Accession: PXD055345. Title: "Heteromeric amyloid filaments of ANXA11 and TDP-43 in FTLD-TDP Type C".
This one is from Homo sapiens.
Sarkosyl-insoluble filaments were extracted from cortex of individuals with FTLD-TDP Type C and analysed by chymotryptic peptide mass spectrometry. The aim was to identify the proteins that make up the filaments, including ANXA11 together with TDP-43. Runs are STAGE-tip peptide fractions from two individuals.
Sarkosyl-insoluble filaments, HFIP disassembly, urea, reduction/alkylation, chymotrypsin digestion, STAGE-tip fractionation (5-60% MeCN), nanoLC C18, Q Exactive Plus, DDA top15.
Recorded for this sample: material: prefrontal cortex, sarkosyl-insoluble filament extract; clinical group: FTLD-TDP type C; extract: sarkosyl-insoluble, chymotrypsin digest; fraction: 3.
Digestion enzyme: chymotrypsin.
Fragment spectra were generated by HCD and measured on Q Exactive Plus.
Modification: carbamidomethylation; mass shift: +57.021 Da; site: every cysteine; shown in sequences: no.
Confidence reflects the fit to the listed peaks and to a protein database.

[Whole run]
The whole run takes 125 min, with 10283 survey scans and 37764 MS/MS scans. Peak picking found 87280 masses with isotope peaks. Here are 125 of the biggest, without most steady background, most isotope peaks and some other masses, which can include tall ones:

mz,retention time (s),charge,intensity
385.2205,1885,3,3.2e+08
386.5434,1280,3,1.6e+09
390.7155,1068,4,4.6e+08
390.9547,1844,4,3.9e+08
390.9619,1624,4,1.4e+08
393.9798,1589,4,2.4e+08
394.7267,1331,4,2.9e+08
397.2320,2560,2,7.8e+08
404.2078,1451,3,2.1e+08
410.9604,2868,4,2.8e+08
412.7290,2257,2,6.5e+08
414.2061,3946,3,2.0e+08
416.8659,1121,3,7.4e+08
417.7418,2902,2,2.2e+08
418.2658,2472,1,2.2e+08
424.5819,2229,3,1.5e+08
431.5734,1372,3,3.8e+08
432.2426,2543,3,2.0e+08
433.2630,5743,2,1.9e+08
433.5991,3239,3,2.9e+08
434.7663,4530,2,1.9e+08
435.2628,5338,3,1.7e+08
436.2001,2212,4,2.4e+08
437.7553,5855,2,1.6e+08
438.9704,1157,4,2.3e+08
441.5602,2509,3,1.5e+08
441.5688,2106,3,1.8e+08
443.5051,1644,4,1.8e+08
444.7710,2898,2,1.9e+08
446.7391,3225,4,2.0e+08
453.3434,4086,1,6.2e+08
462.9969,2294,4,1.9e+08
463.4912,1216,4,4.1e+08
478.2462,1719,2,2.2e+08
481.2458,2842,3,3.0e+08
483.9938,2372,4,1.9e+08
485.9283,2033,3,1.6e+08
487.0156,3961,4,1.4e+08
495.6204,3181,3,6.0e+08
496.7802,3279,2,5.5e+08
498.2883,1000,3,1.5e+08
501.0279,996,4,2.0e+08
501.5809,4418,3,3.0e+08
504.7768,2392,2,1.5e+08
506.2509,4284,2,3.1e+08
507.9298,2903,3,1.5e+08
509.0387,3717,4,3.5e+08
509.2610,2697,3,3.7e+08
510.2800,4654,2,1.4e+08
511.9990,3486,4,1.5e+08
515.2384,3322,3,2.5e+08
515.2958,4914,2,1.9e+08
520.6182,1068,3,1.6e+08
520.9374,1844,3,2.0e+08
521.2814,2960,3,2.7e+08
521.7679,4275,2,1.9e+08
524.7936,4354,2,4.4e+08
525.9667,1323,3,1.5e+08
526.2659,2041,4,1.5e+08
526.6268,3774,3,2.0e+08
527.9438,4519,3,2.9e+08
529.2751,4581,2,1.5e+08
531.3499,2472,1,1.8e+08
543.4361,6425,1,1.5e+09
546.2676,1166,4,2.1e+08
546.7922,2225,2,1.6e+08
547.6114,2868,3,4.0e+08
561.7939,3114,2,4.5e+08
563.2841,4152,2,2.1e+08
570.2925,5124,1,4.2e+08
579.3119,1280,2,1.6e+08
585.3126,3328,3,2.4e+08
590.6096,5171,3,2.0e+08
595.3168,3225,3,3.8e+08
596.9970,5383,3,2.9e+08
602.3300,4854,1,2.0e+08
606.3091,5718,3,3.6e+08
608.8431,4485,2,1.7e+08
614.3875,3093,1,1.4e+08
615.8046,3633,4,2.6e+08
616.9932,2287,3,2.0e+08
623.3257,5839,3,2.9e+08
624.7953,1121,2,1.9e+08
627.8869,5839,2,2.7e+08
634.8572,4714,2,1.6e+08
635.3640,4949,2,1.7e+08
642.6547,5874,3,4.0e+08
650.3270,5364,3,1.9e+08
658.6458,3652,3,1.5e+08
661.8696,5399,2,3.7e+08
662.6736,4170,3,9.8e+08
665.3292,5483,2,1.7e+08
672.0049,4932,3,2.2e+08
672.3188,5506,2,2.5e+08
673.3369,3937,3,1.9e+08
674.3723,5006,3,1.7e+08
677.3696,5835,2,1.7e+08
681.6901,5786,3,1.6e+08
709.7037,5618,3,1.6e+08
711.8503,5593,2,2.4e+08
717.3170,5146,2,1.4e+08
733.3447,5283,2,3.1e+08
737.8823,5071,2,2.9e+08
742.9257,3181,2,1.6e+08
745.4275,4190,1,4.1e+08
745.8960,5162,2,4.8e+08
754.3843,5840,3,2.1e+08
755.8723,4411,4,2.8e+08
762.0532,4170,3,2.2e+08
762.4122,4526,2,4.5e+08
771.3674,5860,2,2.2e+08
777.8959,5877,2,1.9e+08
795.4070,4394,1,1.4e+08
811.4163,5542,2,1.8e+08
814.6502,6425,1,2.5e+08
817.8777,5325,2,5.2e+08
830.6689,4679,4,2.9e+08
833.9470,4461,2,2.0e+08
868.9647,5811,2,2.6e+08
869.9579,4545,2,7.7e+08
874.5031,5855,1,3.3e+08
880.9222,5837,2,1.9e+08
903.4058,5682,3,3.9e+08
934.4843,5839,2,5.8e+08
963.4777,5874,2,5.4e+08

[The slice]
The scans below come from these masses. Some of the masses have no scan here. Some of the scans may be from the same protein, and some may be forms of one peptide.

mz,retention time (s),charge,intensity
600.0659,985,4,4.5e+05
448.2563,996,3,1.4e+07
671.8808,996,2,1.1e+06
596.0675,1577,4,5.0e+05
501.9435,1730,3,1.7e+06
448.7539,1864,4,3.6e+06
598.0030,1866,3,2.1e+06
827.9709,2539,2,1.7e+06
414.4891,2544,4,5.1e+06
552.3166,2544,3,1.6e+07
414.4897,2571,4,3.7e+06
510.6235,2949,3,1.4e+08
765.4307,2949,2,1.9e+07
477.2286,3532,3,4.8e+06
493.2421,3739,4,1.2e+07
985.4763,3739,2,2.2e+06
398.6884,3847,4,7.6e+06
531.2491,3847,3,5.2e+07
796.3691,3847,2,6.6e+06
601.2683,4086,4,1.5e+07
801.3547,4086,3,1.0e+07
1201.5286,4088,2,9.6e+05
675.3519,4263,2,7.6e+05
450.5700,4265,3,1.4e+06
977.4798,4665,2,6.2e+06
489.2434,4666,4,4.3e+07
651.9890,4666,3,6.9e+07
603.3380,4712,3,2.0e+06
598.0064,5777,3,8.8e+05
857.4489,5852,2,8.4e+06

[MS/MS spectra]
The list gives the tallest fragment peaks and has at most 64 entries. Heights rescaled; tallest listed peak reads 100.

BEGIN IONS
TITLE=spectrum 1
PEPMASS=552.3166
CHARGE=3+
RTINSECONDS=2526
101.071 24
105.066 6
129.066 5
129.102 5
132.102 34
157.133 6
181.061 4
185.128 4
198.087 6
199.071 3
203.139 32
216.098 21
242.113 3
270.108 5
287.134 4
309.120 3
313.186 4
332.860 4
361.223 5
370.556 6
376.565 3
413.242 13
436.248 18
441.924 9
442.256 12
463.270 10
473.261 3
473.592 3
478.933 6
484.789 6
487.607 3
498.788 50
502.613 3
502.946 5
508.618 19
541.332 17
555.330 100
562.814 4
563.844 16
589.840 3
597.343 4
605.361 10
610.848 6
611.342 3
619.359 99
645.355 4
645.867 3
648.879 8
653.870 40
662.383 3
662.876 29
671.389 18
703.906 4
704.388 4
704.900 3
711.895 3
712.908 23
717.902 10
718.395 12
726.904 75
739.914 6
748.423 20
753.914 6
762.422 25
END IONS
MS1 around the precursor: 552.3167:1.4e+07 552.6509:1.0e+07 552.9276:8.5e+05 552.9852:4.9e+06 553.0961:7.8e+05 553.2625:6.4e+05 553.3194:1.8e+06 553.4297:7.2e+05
Best match: NRRKAAVEALQSQAL (confidence 99%)
Assignments:
555.330 b(10) 2+
619.359 b(11) 2+
726.904 b(13) 2+
498.788 b(9) 2+
653.870 b(12)-H2O 2+
132.102 y(1)
203.139 y(2)
662.876 b(12) 2+
762.422 b(14) 2+
101.071 immonium Q
216.098 int(QS)
413.242 int(VEAL)
718.395 b(13)-NH3 2+
463.270 b(8) 2+
717.902 b(13)-H2O 2+
753.914 b(14)-NH3 2+
198.087 int(QS-H2O)
610.848 b(11)-NH3 2+
313.186 y(3)-H2O
287.134 int(SQA)
185.128 y(2)-H2O

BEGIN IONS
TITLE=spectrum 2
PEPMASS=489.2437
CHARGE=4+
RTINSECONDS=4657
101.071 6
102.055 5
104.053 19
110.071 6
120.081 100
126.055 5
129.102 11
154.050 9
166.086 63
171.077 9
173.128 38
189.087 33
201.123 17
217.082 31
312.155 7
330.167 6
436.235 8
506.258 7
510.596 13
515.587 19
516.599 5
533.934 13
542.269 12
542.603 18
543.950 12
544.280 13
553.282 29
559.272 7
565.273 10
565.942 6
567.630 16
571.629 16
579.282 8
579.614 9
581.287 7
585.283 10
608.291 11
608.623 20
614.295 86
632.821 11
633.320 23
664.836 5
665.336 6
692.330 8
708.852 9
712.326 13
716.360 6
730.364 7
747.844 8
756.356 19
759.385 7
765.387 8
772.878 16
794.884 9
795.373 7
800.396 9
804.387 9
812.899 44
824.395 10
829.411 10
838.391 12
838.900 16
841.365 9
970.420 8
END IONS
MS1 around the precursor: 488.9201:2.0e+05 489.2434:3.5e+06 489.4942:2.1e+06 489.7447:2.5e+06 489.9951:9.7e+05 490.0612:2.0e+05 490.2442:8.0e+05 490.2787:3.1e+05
Best match: LSELQRKEEEMRQMF (confidence 99%)
Assignments:
120.081 immonium F
614.295 y(14) 3+
166.086 y(1)
812.899 y(12) 2+
173.128 a(2)
189.087 int(SE-CO)
217.082 int(SE)
553.282 b(13) 3+
104.053 immonium M
756.356 y(11) 2+
542.603 y(12) 3+ iso1
201.123 b(2)
712.326 y(5)
510.596 b(12) 3+
542.269 y(12) 3+
829.411 b(13) 2+
585.283 y(13) 3+
841.365 y(6)
804.387 y(12)-NH3 2+
970.420 y(7)
765.387 b(12) 2+
747.844 y(11)-NH3 2+
692.330 y(10) 2+
312.155 b(3)-H2O
581.287 y(4)
101.071 immonium Q
330.167 b(3)
102.055 immonium E

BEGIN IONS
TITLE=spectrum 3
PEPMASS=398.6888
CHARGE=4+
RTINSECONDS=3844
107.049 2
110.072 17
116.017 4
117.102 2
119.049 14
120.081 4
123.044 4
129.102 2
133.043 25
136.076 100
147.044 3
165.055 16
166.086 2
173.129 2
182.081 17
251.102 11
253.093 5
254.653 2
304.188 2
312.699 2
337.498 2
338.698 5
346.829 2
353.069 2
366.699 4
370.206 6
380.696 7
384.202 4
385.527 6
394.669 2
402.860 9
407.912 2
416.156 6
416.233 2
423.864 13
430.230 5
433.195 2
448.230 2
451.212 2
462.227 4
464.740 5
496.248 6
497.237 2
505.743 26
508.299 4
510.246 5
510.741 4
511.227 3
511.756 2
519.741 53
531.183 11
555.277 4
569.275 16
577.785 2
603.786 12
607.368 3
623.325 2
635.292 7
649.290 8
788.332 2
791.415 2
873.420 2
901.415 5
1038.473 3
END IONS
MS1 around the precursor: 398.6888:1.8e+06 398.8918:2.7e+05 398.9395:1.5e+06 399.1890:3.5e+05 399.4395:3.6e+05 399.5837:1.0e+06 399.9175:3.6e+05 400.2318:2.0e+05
Best match: DYHDTRIHVCLY (confidence 99%)
Assignments:
136.076 immonium Y
519.741 b(8) 2+
133.043 immonium C(cam)
110.072 immonium H
182.081 y(1)
569.275 b(9) 2+
531.183 b(4)
251.102 a(2)
649.290 b(10) 2+
416.156 b(3)
901.415 b(7)
510.246 int(IHVC)
253.093 int(HD)
508.299 int(TRIH)
510.741 b(8)-H2O 2+
1038.473 b(8)
511.227 b(8)-NH3 2+
346.829 b(8) 3+
433.195 b(10) 3+
788.332 b(6)
451.212 b(7) 2+
873.420 a(7)
394.669 b(6) 2+

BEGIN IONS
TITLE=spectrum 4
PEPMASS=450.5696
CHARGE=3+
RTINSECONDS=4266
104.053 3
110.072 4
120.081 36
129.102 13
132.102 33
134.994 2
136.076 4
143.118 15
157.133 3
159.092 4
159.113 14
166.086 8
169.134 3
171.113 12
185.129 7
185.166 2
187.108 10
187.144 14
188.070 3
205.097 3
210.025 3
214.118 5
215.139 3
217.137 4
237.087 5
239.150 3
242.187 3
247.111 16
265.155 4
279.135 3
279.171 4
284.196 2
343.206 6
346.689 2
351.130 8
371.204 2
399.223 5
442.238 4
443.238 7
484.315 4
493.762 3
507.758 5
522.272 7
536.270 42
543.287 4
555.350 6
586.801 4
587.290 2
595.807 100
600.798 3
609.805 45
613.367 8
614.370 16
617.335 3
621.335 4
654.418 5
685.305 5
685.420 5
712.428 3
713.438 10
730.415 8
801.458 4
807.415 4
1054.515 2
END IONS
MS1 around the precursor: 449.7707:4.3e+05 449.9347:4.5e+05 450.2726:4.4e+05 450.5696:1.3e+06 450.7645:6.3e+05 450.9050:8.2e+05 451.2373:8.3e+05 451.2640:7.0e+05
Best match: VRDATWREGFL (confidence 99%)
Assignments:
609.805 b(10) 2+
536.270 b(9) 2+
120.081 b(2)-NH3 2+
132.102 y(1)
443.238 b(7) 2+
343.206 a(3)
507.758 b(8) 2+
807.415 y(6)
279.171 y(2)
442.238 b(4)
621.335 y(5)
159.092 immonium W
543.287 b(5)
600.798 b(10)-H2O 2+
239.150 b(2)-NH3
371.204 b(3)
1054.515 b(9)-NH3

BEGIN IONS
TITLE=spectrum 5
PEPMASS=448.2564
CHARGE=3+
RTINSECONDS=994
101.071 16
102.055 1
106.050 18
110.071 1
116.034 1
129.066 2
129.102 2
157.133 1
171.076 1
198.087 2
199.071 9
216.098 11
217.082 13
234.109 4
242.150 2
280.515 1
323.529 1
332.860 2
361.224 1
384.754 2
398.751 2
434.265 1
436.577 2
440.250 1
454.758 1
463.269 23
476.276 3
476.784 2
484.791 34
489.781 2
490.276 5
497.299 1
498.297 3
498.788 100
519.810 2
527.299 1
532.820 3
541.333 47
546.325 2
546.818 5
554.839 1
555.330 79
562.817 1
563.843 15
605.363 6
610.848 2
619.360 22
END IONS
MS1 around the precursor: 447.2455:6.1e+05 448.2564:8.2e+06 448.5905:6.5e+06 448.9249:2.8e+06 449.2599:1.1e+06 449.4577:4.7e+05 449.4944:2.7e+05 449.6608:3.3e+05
Against scan 1, this peptide measures about 312.18 Da lighter. The peaks in common include that scan's b(8) 2+, b(9) 2+, b(10) 2+ and b(11) 2+.
Best match: NRRKAAVEALQS (confidence 90%)
Assignments:
498.788 b(9) 2+
555.330 b(10) 2+
463.269 b(8) 2+
619.360 b(11) 2+
106.050 y(1)
101.071 immonium Q
217.082 y(2)-NH3
216.098 y(2)-H2O
546.818 b(10)-NH3 2+
490.276 b(9)-NH3 2+
234.109 y(2)
489.781 b(9)-H2O 2+
610.848 b(11)-NH3 2+
398.751 b(7) 2+
546.325 b(10)-H2O 2+
242.150 int(LQ)
454.758 b(8)-NH3 2+
102.055 immonium E

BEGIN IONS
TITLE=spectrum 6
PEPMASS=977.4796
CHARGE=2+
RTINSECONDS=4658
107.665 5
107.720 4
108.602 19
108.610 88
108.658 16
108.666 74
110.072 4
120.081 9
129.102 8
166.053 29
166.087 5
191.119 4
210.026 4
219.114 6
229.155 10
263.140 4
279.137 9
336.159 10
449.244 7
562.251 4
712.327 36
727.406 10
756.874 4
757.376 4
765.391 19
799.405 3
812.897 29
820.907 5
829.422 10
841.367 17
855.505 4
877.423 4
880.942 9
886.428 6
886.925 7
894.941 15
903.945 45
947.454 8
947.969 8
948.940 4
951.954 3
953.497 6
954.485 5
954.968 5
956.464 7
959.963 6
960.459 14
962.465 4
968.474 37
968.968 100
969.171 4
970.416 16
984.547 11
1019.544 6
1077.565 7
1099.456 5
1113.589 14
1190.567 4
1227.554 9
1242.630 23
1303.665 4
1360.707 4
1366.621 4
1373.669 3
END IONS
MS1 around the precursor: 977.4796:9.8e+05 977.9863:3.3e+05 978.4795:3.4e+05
Same neutral mass as scan 2, in a different charge state and at about the same time. The peaks in common include that scan's b(12) 2+, b(13) 2+, y(1), y(5), y(6), y(7) and y(12) 2+.
Best match: LSELQRKEEEMRQMF (confidence 99%)
Assignments:
968.968 parent-NH3 2+
968.474 parent-H2O 2+
712.327 y(5)
812.897 y(12) 2+
1242.630 b(10)
765.391 b(12) 2+
841.367 y(6)
970.416 y(7)
894.941 b(14) 2+
1113.589 b(9)
984.547 b(8)
829.422 b(13) 2+
727.406 b(6)
1227.554 y(9)
120.081 immonium F
886.925 b(14)-NH3 2+ iso1
886.428 b(14)-NH3 2+
166.087 y(1)
1099.456 y(8)
820.907 b(13)-NH3 2+
757.376 b(12)-NH3 2+ iso1
1366.621 y(10)-NH3
855.505 b(7)
877.423 y(13) 2+
756.874 b(12)-NH3 2+
1373.669 b(11)

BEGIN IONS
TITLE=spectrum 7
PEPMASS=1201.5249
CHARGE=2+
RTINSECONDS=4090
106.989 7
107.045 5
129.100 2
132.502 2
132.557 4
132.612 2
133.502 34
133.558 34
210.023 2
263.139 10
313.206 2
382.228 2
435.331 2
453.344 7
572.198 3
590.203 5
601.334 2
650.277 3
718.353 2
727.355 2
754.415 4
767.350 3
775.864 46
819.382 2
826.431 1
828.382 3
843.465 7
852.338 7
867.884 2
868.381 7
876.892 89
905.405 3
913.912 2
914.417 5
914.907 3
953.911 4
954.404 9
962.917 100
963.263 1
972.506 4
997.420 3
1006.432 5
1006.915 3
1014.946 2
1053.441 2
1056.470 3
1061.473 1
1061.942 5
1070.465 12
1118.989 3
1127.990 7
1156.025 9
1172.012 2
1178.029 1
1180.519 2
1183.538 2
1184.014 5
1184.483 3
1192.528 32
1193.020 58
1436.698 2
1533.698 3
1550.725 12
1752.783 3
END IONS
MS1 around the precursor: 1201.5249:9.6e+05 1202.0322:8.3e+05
Best match: RRCKLEEMGFQDSDGDSQPF (confidence 99%)
Assignments:
962.917 b(16) 2+
876.892 b(14) 2+
1193.020 parent-NH3 2+
775.864 b(12) 2+
1192.528 parent-H2O 2+
1070.465 b(18) 2+
1550.725 b(12)
263.139 y(2)
954.404 b(16)-NH3 2+
852.338 y(8)
868.381 b(14)-NH3 2+
843.465 b(6)
1006.432 b(17) 2+
1061.942 b(18)-NH3 2+
972.506 b(7)
953.911 b(16)-H2O 2+
767.350 b(12)-NH3 2+
1118.989 b(19) 2+
1752.783 b(14)
905.405 b(15) 2+
1533.698 b(12)-NH3
997.420 b(17)-H2O 2+
650.277 y(6)
313.206 b(2)
819.382 b(13) 2+
867.884 b(14)-H2O 2+
718.353 b(11) 2+
601.334 b(4)
826.431 b(6)-NH3

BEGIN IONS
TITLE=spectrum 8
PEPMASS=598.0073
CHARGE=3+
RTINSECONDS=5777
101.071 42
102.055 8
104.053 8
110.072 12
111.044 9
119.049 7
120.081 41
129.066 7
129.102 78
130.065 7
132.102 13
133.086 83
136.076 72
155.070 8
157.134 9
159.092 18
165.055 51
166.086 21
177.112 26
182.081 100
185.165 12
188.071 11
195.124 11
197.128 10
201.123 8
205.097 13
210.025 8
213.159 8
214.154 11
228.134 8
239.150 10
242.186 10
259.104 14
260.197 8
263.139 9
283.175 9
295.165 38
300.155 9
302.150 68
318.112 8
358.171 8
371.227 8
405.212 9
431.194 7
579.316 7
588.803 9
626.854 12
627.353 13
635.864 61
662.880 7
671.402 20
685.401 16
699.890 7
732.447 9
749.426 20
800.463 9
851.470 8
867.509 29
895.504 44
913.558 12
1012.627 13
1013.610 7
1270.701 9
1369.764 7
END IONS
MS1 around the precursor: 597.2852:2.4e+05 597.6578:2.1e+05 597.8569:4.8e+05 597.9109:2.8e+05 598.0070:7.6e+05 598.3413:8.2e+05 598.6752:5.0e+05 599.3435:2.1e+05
Best match: KIKIMGELVSNGVQIY (confidence 99%)
Assignments:
182.081 y(1)
136.076 immonium Y
635.864 b(12) 2+
101.071 immonium Q
295.165 y(2)
749.426 b(14) 2+
685.401 b(13) 2+
259.104 int(SNG)
1012.627 b(9)
627.353 b(12)-NH3 2+
913.558 b(8)
626.854 b(12)-H2O 2+
242.186 b(2)
405.212 y(3)-H2O
300.155 int(GEL)
800.463 b(7)
1270.701 b(12)
358.171 int(VSNG)
104.053 immonium M
318.112 int(MGE)
102.055 immonium E
431.194 int(IMGE)
579.316 y(5)
1369.764 b(13)

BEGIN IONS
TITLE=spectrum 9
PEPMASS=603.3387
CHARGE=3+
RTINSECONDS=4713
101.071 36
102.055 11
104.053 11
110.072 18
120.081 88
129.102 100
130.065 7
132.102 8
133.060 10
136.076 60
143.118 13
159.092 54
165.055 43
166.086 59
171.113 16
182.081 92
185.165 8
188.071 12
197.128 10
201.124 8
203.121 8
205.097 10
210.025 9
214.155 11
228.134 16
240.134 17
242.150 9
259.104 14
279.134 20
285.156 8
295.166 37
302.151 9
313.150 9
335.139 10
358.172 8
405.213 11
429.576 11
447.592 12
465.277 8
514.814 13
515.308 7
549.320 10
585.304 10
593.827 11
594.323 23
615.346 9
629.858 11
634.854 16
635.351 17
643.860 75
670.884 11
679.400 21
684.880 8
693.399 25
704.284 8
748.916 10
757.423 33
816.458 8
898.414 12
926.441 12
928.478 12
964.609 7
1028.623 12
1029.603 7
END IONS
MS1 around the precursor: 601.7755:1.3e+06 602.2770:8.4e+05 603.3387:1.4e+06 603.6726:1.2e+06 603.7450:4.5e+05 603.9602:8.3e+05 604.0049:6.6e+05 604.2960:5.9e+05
Relative to scan 8, this peptide measures about 15.99 Da heavier. The peaks in common include scan 8's y(1) and y(2). Shifted by that mass, divided by the ion's charge: that scan's b(7) to 816.458, b(9) to 1028.623, b(12) 2+ to 643.860, b(13) 2+ to 693.399, b(14) 2+ to 757.423.
Best match: KIKIM(ox)GELVSNGVQIY (confidence 99%)
Assignments:
182.081 y(1)
643.860 b(12) 2+
136.076 immonium Y
295.166 y(2)
101.071 immonium Q
757.423 b(14) 2+
693.399 b(13) 2+
635.351 b(12)-NH3 2+
634.854 b(12)-H2O 2+
259.104 int(SNG)
514.814 b(9) 2+
1028.623 b(9)
102.055 immonium E
104.053 immonium M
405.213 y(3)-H2O
748.916 b(14)-NH3 2+
549.320 b(10)-H2O 2+
615.346 b(11) 2+
684.880 b(13)-NH3 2+
285.156 int(GVQ)
816.458 b(7)
358.172 int(VSNG)
465.277 b(8) 2+

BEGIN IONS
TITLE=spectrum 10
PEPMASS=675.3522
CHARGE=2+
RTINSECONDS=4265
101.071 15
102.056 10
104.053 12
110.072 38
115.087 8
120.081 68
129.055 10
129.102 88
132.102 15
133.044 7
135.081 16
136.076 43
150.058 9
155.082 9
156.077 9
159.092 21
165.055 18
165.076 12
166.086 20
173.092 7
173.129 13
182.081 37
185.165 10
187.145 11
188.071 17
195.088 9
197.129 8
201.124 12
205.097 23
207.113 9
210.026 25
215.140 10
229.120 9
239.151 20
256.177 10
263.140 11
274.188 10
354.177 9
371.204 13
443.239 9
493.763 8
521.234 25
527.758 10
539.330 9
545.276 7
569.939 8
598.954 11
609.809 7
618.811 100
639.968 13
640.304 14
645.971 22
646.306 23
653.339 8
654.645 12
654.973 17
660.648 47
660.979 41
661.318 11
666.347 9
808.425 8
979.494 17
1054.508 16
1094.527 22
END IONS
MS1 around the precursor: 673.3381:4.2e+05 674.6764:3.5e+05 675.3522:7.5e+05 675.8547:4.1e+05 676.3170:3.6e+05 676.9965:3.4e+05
Same neutral mass as scan 4, at another charge and at about the same time. Recurring here: scan 4's b(3), b(7) 2+, b(10) 2+ and y(1).
Best match: VRDATWREGFL (confidence 90%)
Assignments:
120.081 immonium F
1094.527 y(9)
159.092 immonium W
239.151 b(2)-NH3
979.494 y(8)
1054.508 b(9)-NH3
132.102 y(1)
371.204 b(3)
263.140 b(5)-H2O 2+
102.056 immonium E
527.758 b(9)-NH3 2+
256.177 b(2)
354.177 b(3)-NH3
666.347 parent-H2O 2+
443.239 b(7) 2+
609.809 b(10) 2+

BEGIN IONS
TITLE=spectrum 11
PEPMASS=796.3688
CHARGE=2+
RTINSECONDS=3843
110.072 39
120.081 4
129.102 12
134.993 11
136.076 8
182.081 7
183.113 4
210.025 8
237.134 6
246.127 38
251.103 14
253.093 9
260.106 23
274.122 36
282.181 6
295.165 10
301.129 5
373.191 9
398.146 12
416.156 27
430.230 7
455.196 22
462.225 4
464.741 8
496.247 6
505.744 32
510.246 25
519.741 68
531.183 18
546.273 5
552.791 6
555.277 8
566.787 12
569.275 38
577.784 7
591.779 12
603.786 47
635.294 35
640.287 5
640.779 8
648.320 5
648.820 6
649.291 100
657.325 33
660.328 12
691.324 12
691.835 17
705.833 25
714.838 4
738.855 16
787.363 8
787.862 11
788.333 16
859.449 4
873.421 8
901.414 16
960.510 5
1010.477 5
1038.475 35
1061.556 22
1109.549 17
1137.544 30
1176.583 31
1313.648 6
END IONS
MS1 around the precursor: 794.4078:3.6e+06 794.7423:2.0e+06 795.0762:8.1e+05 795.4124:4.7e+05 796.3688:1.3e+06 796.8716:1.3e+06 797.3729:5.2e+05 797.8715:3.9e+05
Same neutral mass as scan 3, at another charge and at about the same time. Shared peaks include scan 3's b(4), b(6), b(7), b(8), b(8) 2+, b(9) 2+, b(10) 2+ and y(1).
Best match: DYHDTRIHVCLY (confidence 99%)
Assignments:
649.291 b(10) 2+
519.741 b(8) 2+
110.072 immonium H
569.275 b(9) 2+
246.127 int(CL-CO)
274.122 int(CL)
1038.475 b(8)
657.325 y(10) 2+
1176.583 y(9)
1137.544 b(9)
416.156 b(3)
705.833 b(11) 2+
510.246 int(IHVC)
260.106 int(VC)
455.196 y(3)
1061.556 y(8)
531.183 b(4)
1109.549 a(9)
901.414 b(7)
788.333 b(6)
738.855 y(11) 2+
251.103 a(2)
691.324 y(5)
398.146 b(3)-H2O
787.862 parent-NH3 2+
295.165 y(2)
253.093 int(HD)
373.191 int(VCL)
787.363 parent-H2O 2+
136.076 immonium Y
873.421 a(7)
640.779 b(10)-NH3 2+
182.081 y(1)
1313.648 y(10)
237.134 int(HV)
648.820 y(10)-H2O 2+ iso1
648.320 y(10)-H2O 2+
640.287 b(10)-H2O 2+
960.510 y(7)
301.129 int(YH)
1010.477 a(8)

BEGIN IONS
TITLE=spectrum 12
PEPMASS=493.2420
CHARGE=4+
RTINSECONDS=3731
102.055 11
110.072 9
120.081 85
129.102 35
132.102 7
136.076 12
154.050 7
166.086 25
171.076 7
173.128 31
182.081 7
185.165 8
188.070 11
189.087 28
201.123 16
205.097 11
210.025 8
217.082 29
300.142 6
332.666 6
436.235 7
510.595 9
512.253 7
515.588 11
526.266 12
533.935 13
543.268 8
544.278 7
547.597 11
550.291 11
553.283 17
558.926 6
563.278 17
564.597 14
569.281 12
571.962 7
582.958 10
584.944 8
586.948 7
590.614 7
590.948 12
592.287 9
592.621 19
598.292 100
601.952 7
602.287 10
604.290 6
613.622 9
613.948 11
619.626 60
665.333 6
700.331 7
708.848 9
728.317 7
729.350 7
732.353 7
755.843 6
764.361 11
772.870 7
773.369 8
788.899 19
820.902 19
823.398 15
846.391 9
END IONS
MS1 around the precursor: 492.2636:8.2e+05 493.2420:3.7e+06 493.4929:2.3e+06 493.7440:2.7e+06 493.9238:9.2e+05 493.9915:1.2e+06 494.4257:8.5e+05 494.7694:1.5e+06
Compared with scan 2, the neutral mass is about 15.99 Da heavier. The peaks in common include that scan's b(2) and y(1). Moved by the same mass, divided by the ion's charge: that scan's y(5) to 728.317, y(10) 2+ to 700.331, y(11) 2+ to 764.361, y(12) 2+ to 820.902, y(12) 3+ to 547.597.
Best match: LSELQRKEEEM(ox)RQMF (confidence 55%); or LSELQRKEEEMRQM(ox)F (confidence 45%)
The fragments leave the site open.
Assignments, taking the likeliest candidate:
120.081 immonium F
619.626 y(14) 3+
173.128 a(2)
166.086 y(1)
788.899 y(12)-CH4SO 2+
820.902 y(12) 2+
563.278 y(4)-H2O
201.123 b(2)
590.948 y(13) 3+ iso1
547.597 y(12) 3+
764.361 y(11) 2+
102.055 immonium E
602.287 b(14) 3+
590.614 y(13) 3+
732.353 y(11)-CH4SO 2+
728.317 y(5)
700.331 y(10) 2+
755.843 y(11)-NH3 2+

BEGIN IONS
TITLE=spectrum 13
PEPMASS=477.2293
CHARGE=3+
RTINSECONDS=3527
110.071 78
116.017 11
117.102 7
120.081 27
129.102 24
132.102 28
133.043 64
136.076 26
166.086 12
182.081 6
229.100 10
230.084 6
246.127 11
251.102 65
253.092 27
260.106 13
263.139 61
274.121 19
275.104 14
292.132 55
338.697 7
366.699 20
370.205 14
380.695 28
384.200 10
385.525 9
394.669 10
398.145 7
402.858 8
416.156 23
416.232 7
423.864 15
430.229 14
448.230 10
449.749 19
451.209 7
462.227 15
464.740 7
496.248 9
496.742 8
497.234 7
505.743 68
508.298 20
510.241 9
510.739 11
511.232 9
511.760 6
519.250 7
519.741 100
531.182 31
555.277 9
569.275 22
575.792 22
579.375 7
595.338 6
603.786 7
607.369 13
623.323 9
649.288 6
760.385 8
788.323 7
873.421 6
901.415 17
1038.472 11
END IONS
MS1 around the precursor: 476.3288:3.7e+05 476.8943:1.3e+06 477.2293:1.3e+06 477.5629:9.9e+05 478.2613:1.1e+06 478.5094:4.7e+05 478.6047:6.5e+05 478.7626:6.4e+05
Best match: DYHDTRIHVCL at M+1 (confidence 99%)
Assignments:
519.741 b(8) 2+
110.071 immonium H
251.102 a(2)
133.043 immonium C(cam)
292.132 y(2)
531.182 b(4)
132.102 y(1)
253.092 int(HD)
136.076 immonium Y
416.156 b(3)
569.275 b(9) 2+
575.792 y(9) 2+
508.298 int(TRIH)
449.749 y(7) 2+
274.121 y(2)-H2O
901.415 b(7)
260.106 int(VC)
1038.472 b(8)
510.739 b(8)-H2O 2+
394.669 b(6) 2+
511.232 b(8)-NH3 2+
510.241 int(HDTR)
398.145 b(3)-H2O
451.209 b(7) 2+
649.288 b(10) 2+
873.421 a(7)

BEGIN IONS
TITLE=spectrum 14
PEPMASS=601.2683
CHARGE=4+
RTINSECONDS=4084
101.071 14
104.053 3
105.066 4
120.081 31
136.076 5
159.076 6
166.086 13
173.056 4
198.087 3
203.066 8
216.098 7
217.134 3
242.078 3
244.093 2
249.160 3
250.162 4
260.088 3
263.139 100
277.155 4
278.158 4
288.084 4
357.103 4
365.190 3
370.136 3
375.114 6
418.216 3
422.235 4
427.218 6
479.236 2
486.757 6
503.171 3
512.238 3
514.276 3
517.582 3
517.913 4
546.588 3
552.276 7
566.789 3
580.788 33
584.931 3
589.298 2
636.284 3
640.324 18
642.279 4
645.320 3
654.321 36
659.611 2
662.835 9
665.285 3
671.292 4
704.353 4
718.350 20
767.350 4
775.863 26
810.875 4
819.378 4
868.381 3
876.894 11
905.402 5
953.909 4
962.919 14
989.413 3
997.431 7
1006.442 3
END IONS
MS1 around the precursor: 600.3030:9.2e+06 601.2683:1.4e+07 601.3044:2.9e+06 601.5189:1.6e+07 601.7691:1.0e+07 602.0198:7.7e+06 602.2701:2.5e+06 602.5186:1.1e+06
The same neutral mass as scan 7, at another charge and at about the same time. The peaks in common include that scan's b(11) 2+, b(12) 2+, b(13) 2+, b(14) 2+, b(15) 2+, b(16) 2+, b(17) 2+ and y(2).
Best match: RRCKLEEMGFQDSDGDSQPF (confidence 99%)
Assignments:
263.139 y(2)
654.321 b(10) 2+
580.788 b(9) 2+
120.081 immonium F
775.863 b(12) 2+
718.350 b(11) 2+
101.071 immonium Q
962.919 b(16) 2+
166.086 y(1)
876.894 b(14) 2+
203.066 int(DS)
552.276 b(8) 2+
997.431 b(17)-H2O 2+
216.098 int(SQ)
375.114 int(DSDG)
486.757 b(7) 2+
905.402 b(15) 2+
517.913 b(12) 3+ iso1
953.909 b(16)-H2O 2+
767.350 b(12)-NH3 2+
288.084 int(DGD)
819.378 b(13) 2+
671.292 b(17) 3+
642.279 b(16) 3+
173.056 int(DG)
422.235 b(6) 2+
1006.442 b(17) 2+
517.582 b(12) 3+
868.381 b(14)-NH3 2+
198.087 int(SQ-H2O)
546.588 b(13) 3+
645.320 b(10)-H2O 2+
584.931 b(14) 3+
104.053 immonium M
260.088 int(SDG)
242.078 int(SDG-H2O)
244.093 int(QD)
479.236 b(11) 3+

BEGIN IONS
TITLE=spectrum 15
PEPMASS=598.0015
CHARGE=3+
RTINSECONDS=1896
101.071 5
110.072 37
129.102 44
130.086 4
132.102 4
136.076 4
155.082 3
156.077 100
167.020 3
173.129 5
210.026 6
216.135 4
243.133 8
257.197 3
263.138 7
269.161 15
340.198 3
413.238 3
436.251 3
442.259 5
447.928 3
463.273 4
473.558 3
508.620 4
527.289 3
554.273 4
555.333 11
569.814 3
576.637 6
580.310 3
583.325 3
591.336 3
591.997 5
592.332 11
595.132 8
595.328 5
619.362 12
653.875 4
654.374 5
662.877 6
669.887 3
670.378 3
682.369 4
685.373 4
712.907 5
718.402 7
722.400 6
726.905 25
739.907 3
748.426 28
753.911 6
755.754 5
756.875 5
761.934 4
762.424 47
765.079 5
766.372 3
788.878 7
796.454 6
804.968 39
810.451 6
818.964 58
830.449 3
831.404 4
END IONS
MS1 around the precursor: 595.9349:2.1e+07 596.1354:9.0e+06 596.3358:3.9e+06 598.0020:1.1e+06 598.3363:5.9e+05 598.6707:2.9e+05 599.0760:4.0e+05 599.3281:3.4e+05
Relative to scan 1, the neutral mass is about 137.05 Da heavier. Shared peaks include that scan's b(8) 2+, b(10) 2+, b(11) 2+, b(12) 2+, b(13) 2+ and b(14) 2+. Moved by the same mass: that scan's y(1) to 269.161 (y(2) here), y(2) to 340.198 (y(3) here).
Best match: NRRKAAVEALQSQALH (confidence 90%)
Assignments:
156.077 y(1)
818.964 b(15) 2+
762.424 b(14) 2+
110.072 immonium H
726.905 b(13) 2+
269.161 y(2)
619.362 b(11) 2+
555.333 b(10) 2+
592.332 parent-NH3 3+
662.877 b(12) 2+
810.451 b(15)-NH3 2+
753.911 b(14)-NH3 2+
654.374 b(12)-H2O 2+ iso1
101.071 immonium Q
591.997 parent-H2O 3+
463.273 b(8) 2+
653.875 b(12)-H2O 2+
340.198 y(3)
413.238 int(VEAL)

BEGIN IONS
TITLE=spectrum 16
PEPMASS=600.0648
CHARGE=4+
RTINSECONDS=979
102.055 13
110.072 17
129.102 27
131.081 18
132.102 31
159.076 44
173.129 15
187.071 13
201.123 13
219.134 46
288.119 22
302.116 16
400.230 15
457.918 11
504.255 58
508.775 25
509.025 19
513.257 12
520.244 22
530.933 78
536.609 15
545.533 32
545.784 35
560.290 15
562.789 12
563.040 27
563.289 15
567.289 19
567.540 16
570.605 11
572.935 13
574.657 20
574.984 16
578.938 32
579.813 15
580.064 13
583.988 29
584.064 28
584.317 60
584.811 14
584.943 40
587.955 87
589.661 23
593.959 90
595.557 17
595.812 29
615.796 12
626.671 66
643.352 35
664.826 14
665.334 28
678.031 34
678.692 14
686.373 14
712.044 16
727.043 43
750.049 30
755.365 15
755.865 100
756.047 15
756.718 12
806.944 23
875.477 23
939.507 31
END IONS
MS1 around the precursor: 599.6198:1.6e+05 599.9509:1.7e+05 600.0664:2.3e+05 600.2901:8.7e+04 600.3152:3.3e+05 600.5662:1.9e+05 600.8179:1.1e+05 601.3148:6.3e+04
Best match: RKDKDKKNRSDIGAHQPGM(ox)SL (confidence 85%)
Assignments:
626.671 b(16) 3+
584.317 parent-CH4SO 4+ iso1
219.134 y(2)
727.043 b(19) 3+
643.352 b(5)
678.031 b(18) 3+
132.102 y(1)
939.507 b(16) 2+
595.812 parent-NH3 4+
583.988 b(15) 3+
584.064 parent-CH4SO 4+
875.477 b(15) 2+
806.944 b(14) 2+
520.244 y(5)
110.072 immonium H
595.557 parent-H2O 4+
302.116 int(PGM(ox))
400.230 b(3)
756.047 b(20) 3+
686.373 b(11) 2+
201.123 y(2)-H2O
457.918 b(11) 3+

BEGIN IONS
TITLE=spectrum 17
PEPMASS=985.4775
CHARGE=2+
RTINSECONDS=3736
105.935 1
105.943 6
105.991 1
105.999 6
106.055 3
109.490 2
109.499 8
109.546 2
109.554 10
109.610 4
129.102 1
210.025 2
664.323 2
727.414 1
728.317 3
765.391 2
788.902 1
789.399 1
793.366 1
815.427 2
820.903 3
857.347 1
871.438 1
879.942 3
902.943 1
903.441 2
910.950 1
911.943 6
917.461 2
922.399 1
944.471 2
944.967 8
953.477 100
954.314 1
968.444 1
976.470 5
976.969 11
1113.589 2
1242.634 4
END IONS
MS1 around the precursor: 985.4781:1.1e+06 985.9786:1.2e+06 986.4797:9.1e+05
Compared with scan 2, this peptide measures about 15.99 Da heavier. The peaks in common include that scan's b(12) 2+. Shifted by that mass, divided by the ion's charge: scan 2's y(5) to 728.317, y(12) 2+ to 820.903.
Best match: LSELQRKEEEMRQM(ox)F (confidence 80%); or LSELQRKEEEM(ox)RQMF (confidence 10%)
The fragments leave the site open.
Assignments, taking the likeliest candidate:
953.477 parent-CH4SO 2+
976.969 parent-NH3 2+
976.470 parent-H2O 2+
1242.634 b(10)
728.317 y(5)
820.903 y(12) 2+
1113.589 b(9)
765.391 b(12) 2+
664.323 y(5)-CH4SO
903.441 b(14) 2+ iso1
902.943 b(14) 2+
727.414 b(6)
789.399 y(12)-CH4SO 2+ iso1
788.902 y(12)-CH4SO 2+
793.366 y(6)-CH4SO

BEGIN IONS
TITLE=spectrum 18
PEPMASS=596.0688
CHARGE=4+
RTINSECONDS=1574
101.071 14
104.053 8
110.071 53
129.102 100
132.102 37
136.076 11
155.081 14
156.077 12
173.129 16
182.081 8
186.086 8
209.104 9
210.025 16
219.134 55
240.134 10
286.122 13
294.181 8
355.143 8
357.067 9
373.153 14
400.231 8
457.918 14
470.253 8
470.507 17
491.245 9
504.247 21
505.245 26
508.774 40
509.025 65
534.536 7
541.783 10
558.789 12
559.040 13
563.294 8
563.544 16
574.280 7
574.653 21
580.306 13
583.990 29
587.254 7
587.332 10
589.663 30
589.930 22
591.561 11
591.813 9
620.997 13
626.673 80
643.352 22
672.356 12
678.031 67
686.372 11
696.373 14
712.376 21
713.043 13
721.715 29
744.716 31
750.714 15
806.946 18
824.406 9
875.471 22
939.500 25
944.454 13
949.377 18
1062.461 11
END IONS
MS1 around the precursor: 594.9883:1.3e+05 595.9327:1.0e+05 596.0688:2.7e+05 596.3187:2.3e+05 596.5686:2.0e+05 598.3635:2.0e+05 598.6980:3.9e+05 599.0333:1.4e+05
Compared with scan 16, the neutral mass is about 15.98 Da lighter. The peaks in common include scan 16's b(14) 2+, b(15) 2+, b(15) 3+, b(16) 2+, b(16) 3+, b(18) 3+, y(1) and y(2). Shifted by that mass, divided by the ion's charge: that scan's b(19) 3+ to 721.715, b(20) 3+ to 750.714.
Best match: RKDKDKKNRSDIGAHQPGMSL (confidence 90%)
Assignments:
626.673 b(16) 3+
678.031 b(18) 3+
219.134 y(2)
110.071 immonium H
132.102 y(1)
721.715 b(19) 3+
583.990 b(15) 3+
939.500 b(16) 2+
875.471 b(15) 2+
643.352 b(5)
504.247 y(5)
806.946 b(14) 2+
750.714 b(20) 3+
457.918 b(11) 3+
155.081 int(PG)
101.071 immonium Q
373.153 int(PGMS)
580.306 y(16) 3+
286.122 int(PGM)
591.561 parent-H2O 4+
686.372 b(11) 2+
591.813 parent-NH3 4+
209.104 int(AH)
400.231 b(3)
104.053 immonium M

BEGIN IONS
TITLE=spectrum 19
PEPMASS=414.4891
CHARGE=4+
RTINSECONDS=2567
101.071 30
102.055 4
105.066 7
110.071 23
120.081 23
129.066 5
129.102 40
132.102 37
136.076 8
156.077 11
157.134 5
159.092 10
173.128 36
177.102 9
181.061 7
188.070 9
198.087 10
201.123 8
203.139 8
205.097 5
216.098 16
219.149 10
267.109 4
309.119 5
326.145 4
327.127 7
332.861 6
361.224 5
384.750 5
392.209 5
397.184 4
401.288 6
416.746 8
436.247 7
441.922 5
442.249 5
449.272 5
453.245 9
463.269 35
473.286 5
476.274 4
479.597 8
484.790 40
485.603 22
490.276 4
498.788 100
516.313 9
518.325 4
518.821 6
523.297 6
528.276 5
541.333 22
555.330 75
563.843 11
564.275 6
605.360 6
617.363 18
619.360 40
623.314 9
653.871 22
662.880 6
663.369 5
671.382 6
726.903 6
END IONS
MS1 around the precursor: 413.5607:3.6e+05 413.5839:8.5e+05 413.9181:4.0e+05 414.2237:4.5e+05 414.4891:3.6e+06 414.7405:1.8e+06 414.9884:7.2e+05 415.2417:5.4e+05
Same neutral mass as scan 1, in a different charge state. The peaks in common include that scan's b(8) 2+, b(9) 2+, b(10) 2+, b(11) 2+, b(12) 2+, b(13) 2+, y(1) and y(2).
Best match: NRRKAAVEALQSQAL (confidence 99%)
Assignments:
498.788 b(9) 2+
555.330 b(10) 2+
619.360 b(11) 2+
132.102 y(1)
463.269 b(8) 2+
101.071 immonium Q
653.871 b(12)-H2O 2+
203.139 y(2)
662.880 b(12) 2+
332.861 b(9) 3+
726.903 b(13) 2+
442.249 b(12) 3+
528.276 y(5)-H2O
490.276 b(9)-NH3 2+
102.055 immonium E

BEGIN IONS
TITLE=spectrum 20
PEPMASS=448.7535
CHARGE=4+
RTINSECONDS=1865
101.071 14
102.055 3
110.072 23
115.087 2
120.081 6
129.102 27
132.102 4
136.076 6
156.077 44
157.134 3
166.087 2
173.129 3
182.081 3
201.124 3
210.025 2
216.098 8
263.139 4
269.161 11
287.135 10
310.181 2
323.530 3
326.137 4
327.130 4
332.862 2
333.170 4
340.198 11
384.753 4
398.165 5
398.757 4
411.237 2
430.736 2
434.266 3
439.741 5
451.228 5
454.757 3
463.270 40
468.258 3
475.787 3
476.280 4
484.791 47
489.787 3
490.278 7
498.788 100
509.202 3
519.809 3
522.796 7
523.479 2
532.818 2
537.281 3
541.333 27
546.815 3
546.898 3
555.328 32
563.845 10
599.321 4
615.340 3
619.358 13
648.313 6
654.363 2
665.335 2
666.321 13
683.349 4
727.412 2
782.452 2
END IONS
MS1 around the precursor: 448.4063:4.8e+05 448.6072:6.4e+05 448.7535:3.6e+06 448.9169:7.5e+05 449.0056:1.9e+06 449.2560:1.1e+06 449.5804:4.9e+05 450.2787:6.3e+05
Same neutral mass as scan 15, at another charge. The peaks in common include scan 15's b(8) 2+, b(10) 2+, b(11) 2+, y(1), y(2) and y(3).
Best match: NRRKAAVEALQSQALH (confidence 99%)
Assignments:
498.788 b(9) 2+
156.077 y(1)
463.270 b(8) 2+
555.328 b(10) 2+
110.072 immonium H
101.071 immonium Q
619.358 b(11) 2+
666.321 y(6)-NH3
269.161 y(2)
340.198 y(3)
287.135 int(SQA)
216.098 int(QS)
490.278 b(9)-NH3 2+
451.228 y(4)-NH3
333.170 y(6)-H2O 2+
683.349 y(6)
468.258 y(4)
489.787 b(9)-H2O 2+
546.815 b(10)-NH3 2+
454.757 b(8)-NH3 2+
537.281 y(5)-H2O
102.055 immonium E
332.862 b(9) 3+
665.335 y(6)-H2O
654.363 b(12)-NH3 2+

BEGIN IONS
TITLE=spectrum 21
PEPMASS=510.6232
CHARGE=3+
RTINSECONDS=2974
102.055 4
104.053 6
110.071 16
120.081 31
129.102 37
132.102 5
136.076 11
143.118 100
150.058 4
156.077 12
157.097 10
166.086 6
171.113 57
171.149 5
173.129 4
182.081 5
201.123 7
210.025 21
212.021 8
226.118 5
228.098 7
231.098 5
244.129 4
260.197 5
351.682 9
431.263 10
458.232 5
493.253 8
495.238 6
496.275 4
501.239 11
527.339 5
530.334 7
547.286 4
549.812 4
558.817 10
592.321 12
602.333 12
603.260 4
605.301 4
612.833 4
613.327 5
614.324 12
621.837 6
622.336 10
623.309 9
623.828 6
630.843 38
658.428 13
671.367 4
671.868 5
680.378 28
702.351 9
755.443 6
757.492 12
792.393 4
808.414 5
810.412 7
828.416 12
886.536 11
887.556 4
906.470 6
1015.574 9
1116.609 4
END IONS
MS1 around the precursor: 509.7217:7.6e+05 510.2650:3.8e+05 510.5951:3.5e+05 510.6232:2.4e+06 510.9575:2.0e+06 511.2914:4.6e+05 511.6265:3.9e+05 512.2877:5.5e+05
Best match: AVVGSTEEVKVGNKL (confidence 99%)
Assignments:
143.118 a(2)
171.113 b(2)
630.843 y(12) 2+
129.102 int(VG-CO)
680.378 y(13) 2+
658.428 y(6)
757.492 y(7)
602.333 y(11) 2+
886.536 y(8)
431.263 y(4)
157.097 int(VG)
558.817 y(10) 2+
622.336 y(12)-NH3 2+
1015.574 y(9)
530.334 y(5)
621.837 y(12)-H2O 2+
226.118 int(VGS-H2O)
260.197 y(2)
671.868 y(13)-NH3 2+
132.102 y(1)
231.098 int(TE)
671.367 y(13)-H2O 2+
244.129 int(VGS)
102.055 immonium E
549.812 y(10)-H2O 2+

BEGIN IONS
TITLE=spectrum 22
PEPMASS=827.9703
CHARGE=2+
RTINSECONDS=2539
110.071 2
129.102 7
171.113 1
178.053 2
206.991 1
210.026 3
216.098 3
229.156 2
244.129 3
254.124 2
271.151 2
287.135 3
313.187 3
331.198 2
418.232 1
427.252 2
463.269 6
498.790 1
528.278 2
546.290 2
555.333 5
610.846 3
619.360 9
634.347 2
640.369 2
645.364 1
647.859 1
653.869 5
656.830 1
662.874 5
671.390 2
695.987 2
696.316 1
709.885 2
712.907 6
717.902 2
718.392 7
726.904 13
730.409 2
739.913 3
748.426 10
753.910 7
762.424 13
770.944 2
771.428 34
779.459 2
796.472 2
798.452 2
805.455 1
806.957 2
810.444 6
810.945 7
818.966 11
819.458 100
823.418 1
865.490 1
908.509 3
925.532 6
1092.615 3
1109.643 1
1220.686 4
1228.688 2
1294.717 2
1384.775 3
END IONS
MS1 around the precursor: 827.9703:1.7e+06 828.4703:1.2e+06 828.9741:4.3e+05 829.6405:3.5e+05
The same neutral mass as scan 19, in a different charge state and at about the same time. The peaks in common include scan 19's b(8) 2+, b(9) 2+, b(10) 2+, b(11) 2+, b(12) 2+ and b(13) 2+.
Best match: NRRKAAVEALQSQAL (confidence 99%)
Assignments:
819.458 parent-NH3 2+
726.904 b(13) 2+
762.424 b(14) 2+
818.966 parent-H2O 2+
619.360 b(11) 2+
718.392 b(13)-NH3 2+
753.910 b(14)-NH3 2+
925.532 b(8)
463.269 b(8) 2+
555.333 b(10) 2+
662.874 b(12) 2+
653.869 b(12)-H2O 2+
1220.686 b(11)-NH3
216.098 int(QS)
610.846 b(11)-NH3 2+
1384.775 y(13)
1092.615 b(10)-NH3
908.509 b(8)-NH3
313.187 y(3)-H2O
287.135 int(SQA)
770.944 y(14) 2+
779.459 b(7)-NH3
730.409 y(7)
427.252 b(3)
1228.688 y(12)
528.278 y(5)-H2O
717.902 b(13)-H2O 2+
254.124 b(2)-NH3
271.151 b(2)
546.290 y(5)
331.198 y(3)
498.790 b(9) 2+
418.232 y(4)
1109.643 b(10)
171.113 int(AV)

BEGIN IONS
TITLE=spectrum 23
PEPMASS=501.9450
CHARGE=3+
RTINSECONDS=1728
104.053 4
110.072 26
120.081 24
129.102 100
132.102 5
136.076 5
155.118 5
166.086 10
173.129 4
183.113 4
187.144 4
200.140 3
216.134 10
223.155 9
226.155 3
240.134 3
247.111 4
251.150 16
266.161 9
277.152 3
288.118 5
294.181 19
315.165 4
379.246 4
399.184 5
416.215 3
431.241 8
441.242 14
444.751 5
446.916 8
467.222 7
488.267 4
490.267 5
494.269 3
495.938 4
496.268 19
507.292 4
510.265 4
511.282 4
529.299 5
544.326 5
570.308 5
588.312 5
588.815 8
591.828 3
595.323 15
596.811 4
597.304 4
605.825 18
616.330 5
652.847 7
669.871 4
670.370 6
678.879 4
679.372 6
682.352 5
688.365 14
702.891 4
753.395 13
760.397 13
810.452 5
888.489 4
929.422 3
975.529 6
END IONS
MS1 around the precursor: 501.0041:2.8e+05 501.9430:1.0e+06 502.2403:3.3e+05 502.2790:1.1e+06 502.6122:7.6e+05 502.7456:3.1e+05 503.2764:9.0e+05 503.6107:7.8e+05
Best match: KADTISKSELHKF (confidence 99%)
Assignments:
110.072 immonium H
120.081 immonium F
496.268 parent-NH3 3+
294.181 y(2)
605.825 b(11) 2+
251.150 int(LH)
688.365 y(12) 2+
760.397 y(6)
216.134 int(SK)
166.086 y(1)
266.161 int(HK)
223.155 int(LH-CO)
431.241 y(3)
652.847 y(11) 2+
467.222 int(SELH)
975.529 y(8)
670.370 b(12) 2+ iso1
444.751 y(7) 2+
616.330 b(6)
544.326 y(4)
288.118 int(ADT)
399.184 b(4)-NH3
529.299 b(5)
511.282 b(5)-H2O
183.113 b(2)-NH3
488.267 y(8) 2+
315.165 b(3)
495.938 parent-H2O 3+
669.871 b(12) 2+
888.489 y(7)
379.246 int(LHK)
200.140 b(2)
277.152 y(2)-NH3
416.215 b(4)

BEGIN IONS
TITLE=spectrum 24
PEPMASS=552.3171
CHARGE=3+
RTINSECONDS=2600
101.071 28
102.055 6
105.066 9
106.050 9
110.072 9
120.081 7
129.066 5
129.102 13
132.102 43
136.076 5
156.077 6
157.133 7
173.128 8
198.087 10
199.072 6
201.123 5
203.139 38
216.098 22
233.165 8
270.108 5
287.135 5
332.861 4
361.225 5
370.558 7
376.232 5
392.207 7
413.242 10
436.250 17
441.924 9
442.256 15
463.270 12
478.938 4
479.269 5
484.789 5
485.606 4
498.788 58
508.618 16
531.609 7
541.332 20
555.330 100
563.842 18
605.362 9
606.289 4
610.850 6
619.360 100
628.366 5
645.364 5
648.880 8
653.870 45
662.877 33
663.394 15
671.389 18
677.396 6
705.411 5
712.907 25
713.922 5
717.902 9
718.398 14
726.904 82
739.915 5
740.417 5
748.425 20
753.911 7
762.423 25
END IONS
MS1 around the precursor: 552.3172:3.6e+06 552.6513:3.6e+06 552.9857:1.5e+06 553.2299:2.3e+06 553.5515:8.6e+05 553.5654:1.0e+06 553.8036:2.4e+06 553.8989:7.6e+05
Same precursor as scan 1. Shared peaks include that scan's b(9) 2+, b(10) 2+, b(11) 2+, b(12) 2+, b(13) 2+, b(14) 2+, y(1) and y(2).
Best match: NRRKAAVEALQSQAL (confidence 99%)
Assignments:
619.360 b(11) 2+
555.330 b(10) 2+
726.904 b(13) 2+
498.788 b(9) 2+
653.870 b(12)-H2O 2+
132.102 y(1)
203.139 y(2)
662.877 b(12) 2+
101.071 immonium Q
762.423 b(14) 2+
216.098 int(QS)
718.398 b(13)-NH3 2+
463.270 b(8) 2+
198.087 int(QS-H2O)
413.242 int(VEAL)
717.902 b(13)-H2O 2+
753.911 b(14)-NH3 2+
610.850 b(11)-NH3 2+
102.055 immonium E
287.135 int(SQA)

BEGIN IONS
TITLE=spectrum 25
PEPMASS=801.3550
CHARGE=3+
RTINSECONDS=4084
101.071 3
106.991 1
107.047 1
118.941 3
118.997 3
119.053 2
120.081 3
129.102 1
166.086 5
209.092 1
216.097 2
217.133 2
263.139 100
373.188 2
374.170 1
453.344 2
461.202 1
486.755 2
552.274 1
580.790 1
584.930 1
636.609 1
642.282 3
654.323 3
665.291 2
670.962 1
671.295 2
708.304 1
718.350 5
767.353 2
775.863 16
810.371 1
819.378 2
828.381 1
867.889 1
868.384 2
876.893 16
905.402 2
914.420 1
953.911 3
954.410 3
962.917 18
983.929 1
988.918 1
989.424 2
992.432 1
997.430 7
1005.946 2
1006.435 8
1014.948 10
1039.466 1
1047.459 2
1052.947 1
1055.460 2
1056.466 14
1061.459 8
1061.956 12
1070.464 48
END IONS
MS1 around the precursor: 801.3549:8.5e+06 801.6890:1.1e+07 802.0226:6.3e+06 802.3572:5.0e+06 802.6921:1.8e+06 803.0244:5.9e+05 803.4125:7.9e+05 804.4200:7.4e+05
The same neutral mass as scan 14, at another charge and at about the same time. Recurring here: scan 14's b(12) 2+, b(13) 2+, b(14) 2+, b(15) 2+, b(16) 2+, b(17) 2+, y(1) and y(2).
Best match: RRCKLEEMGFQDSDGDSQPF (confidence 99%)
Assignments:
263.139 y(2)
1070.464 b(18) 2+
962.917 b(16) 2+
876.893 b(14) 2+
775.863 b(12) 2+
1061.956 b(18)-NH3 2+
1061.459 b(18)-H2O 2+
1006.435 b(17) 2+
997.430 b(17)-H2O 2+
166.086 y(1)
718.350 b(11) 2+
954.410 b(16)-NH3 2+
120.081 immonium F
654.323 b(10) 2+
101.071 immonium Q
953.911 b(16)-H2O 2+
905.402 b(15) 2+
767.353 b(12)-NH3 2+
486.755 b(7) 2+
819.378 b(13) 2+
373.188 y(3)-H2O
216.097 int(SQ)
868.384 b(14)-NH3 2+
580.790 b(9) 2+
552.274 b(8) 2+
374.170 y(3)-NH3
867.889 b(14)-H2O 2+
461.202 y(4)-NH3
810.371 b(13)-H2O 2+

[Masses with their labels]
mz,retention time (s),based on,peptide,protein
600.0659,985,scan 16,RKDKDKKNRSDIGAHQPGM(ox)SL,SEPTIN8
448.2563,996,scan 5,NRRKAAVEALQS,SEPTIN8
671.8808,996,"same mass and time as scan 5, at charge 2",NRRKAAVEALQS,SEPTIN8
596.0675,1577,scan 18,RKDKDKKNRSDIGAHQPGMSL,SEPTIN8
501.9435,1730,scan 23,KADTISKSELHKF,SEPTIN8
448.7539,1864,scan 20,NRRKAAVEALQSQALH,SEPTIN8
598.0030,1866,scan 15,NRRKAAVEALQSQALH,SEPTIN8
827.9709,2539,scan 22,NRRKAAVEALQSQAL,SEPTIN8
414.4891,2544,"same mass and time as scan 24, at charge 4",NRRKAAVEALQSQAL,SEPTIN8
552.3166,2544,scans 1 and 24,NRRKAAVEALQSQAL,SEPTIN8
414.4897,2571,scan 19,NRRKAAVEALQSQAL,SEPTIN8
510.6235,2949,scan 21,AVVGSTEEVKVGNKL,SEPTIN8
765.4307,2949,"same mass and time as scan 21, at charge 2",AVVGSTEEVKVGNKL,SEPTIN8
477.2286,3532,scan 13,DYHDTRIHVCL at M+1,SEPTIN8
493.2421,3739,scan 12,LSELQRKEEEM(ox)RQMF (site uncertain),SEPTIN8
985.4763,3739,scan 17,LSELQRKEEEMRQM(ox)F (site uncertain),SEPTIN8
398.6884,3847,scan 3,DYHDTRIHVCLY,SEPTIN8
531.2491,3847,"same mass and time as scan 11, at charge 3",DYHDTRIHVCLY,SEPTIN8
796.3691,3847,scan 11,DYHDTRIHVCLY,SEPTIN8
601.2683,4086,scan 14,RRCKLEEMGFQDSDGDSQPF,SEPTIN8
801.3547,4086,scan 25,RRCKLEEMGFQDSDGDSQPF,SEPTIN8
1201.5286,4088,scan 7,RRCKLEEMGFQDSDGDSQPF,SEPTIN8
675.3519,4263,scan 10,VRDATWREGFL,SEPTIN8
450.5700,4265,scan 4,VRDATWREGFL,SEPTIN8
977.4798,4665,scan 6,LSELQRKEEEMRQMF,SEPTIN8
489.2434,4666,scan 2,LSELQRKEEEMRQMF,SEPTIN8
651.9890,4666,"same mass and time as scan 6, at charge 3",LSELQRKEEEMRQMF,SEPTIN8
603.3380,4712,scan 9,KIKIM(ox)GELVSNGVQIY,SEPTIN8
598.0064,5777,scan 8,KIKIMGELVSNGVQIY,SEPTIN8
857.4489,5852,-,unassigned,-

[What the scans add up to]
- Scans 1, 2, 3, 4, 5, 6, 7, 8, 9, 10, 11, 12, 13, 14, 15, 16, 17, 18, 19, 20, 21, 22, 23, 24 and 25: 12 peptides of Septin-8 (SEPTIN8, Q92599). These scans cover residues 144-155, 187-215, 238-252, 301-320, 334-348, 399-414, 422-442 and 473-483 of its 483 residues.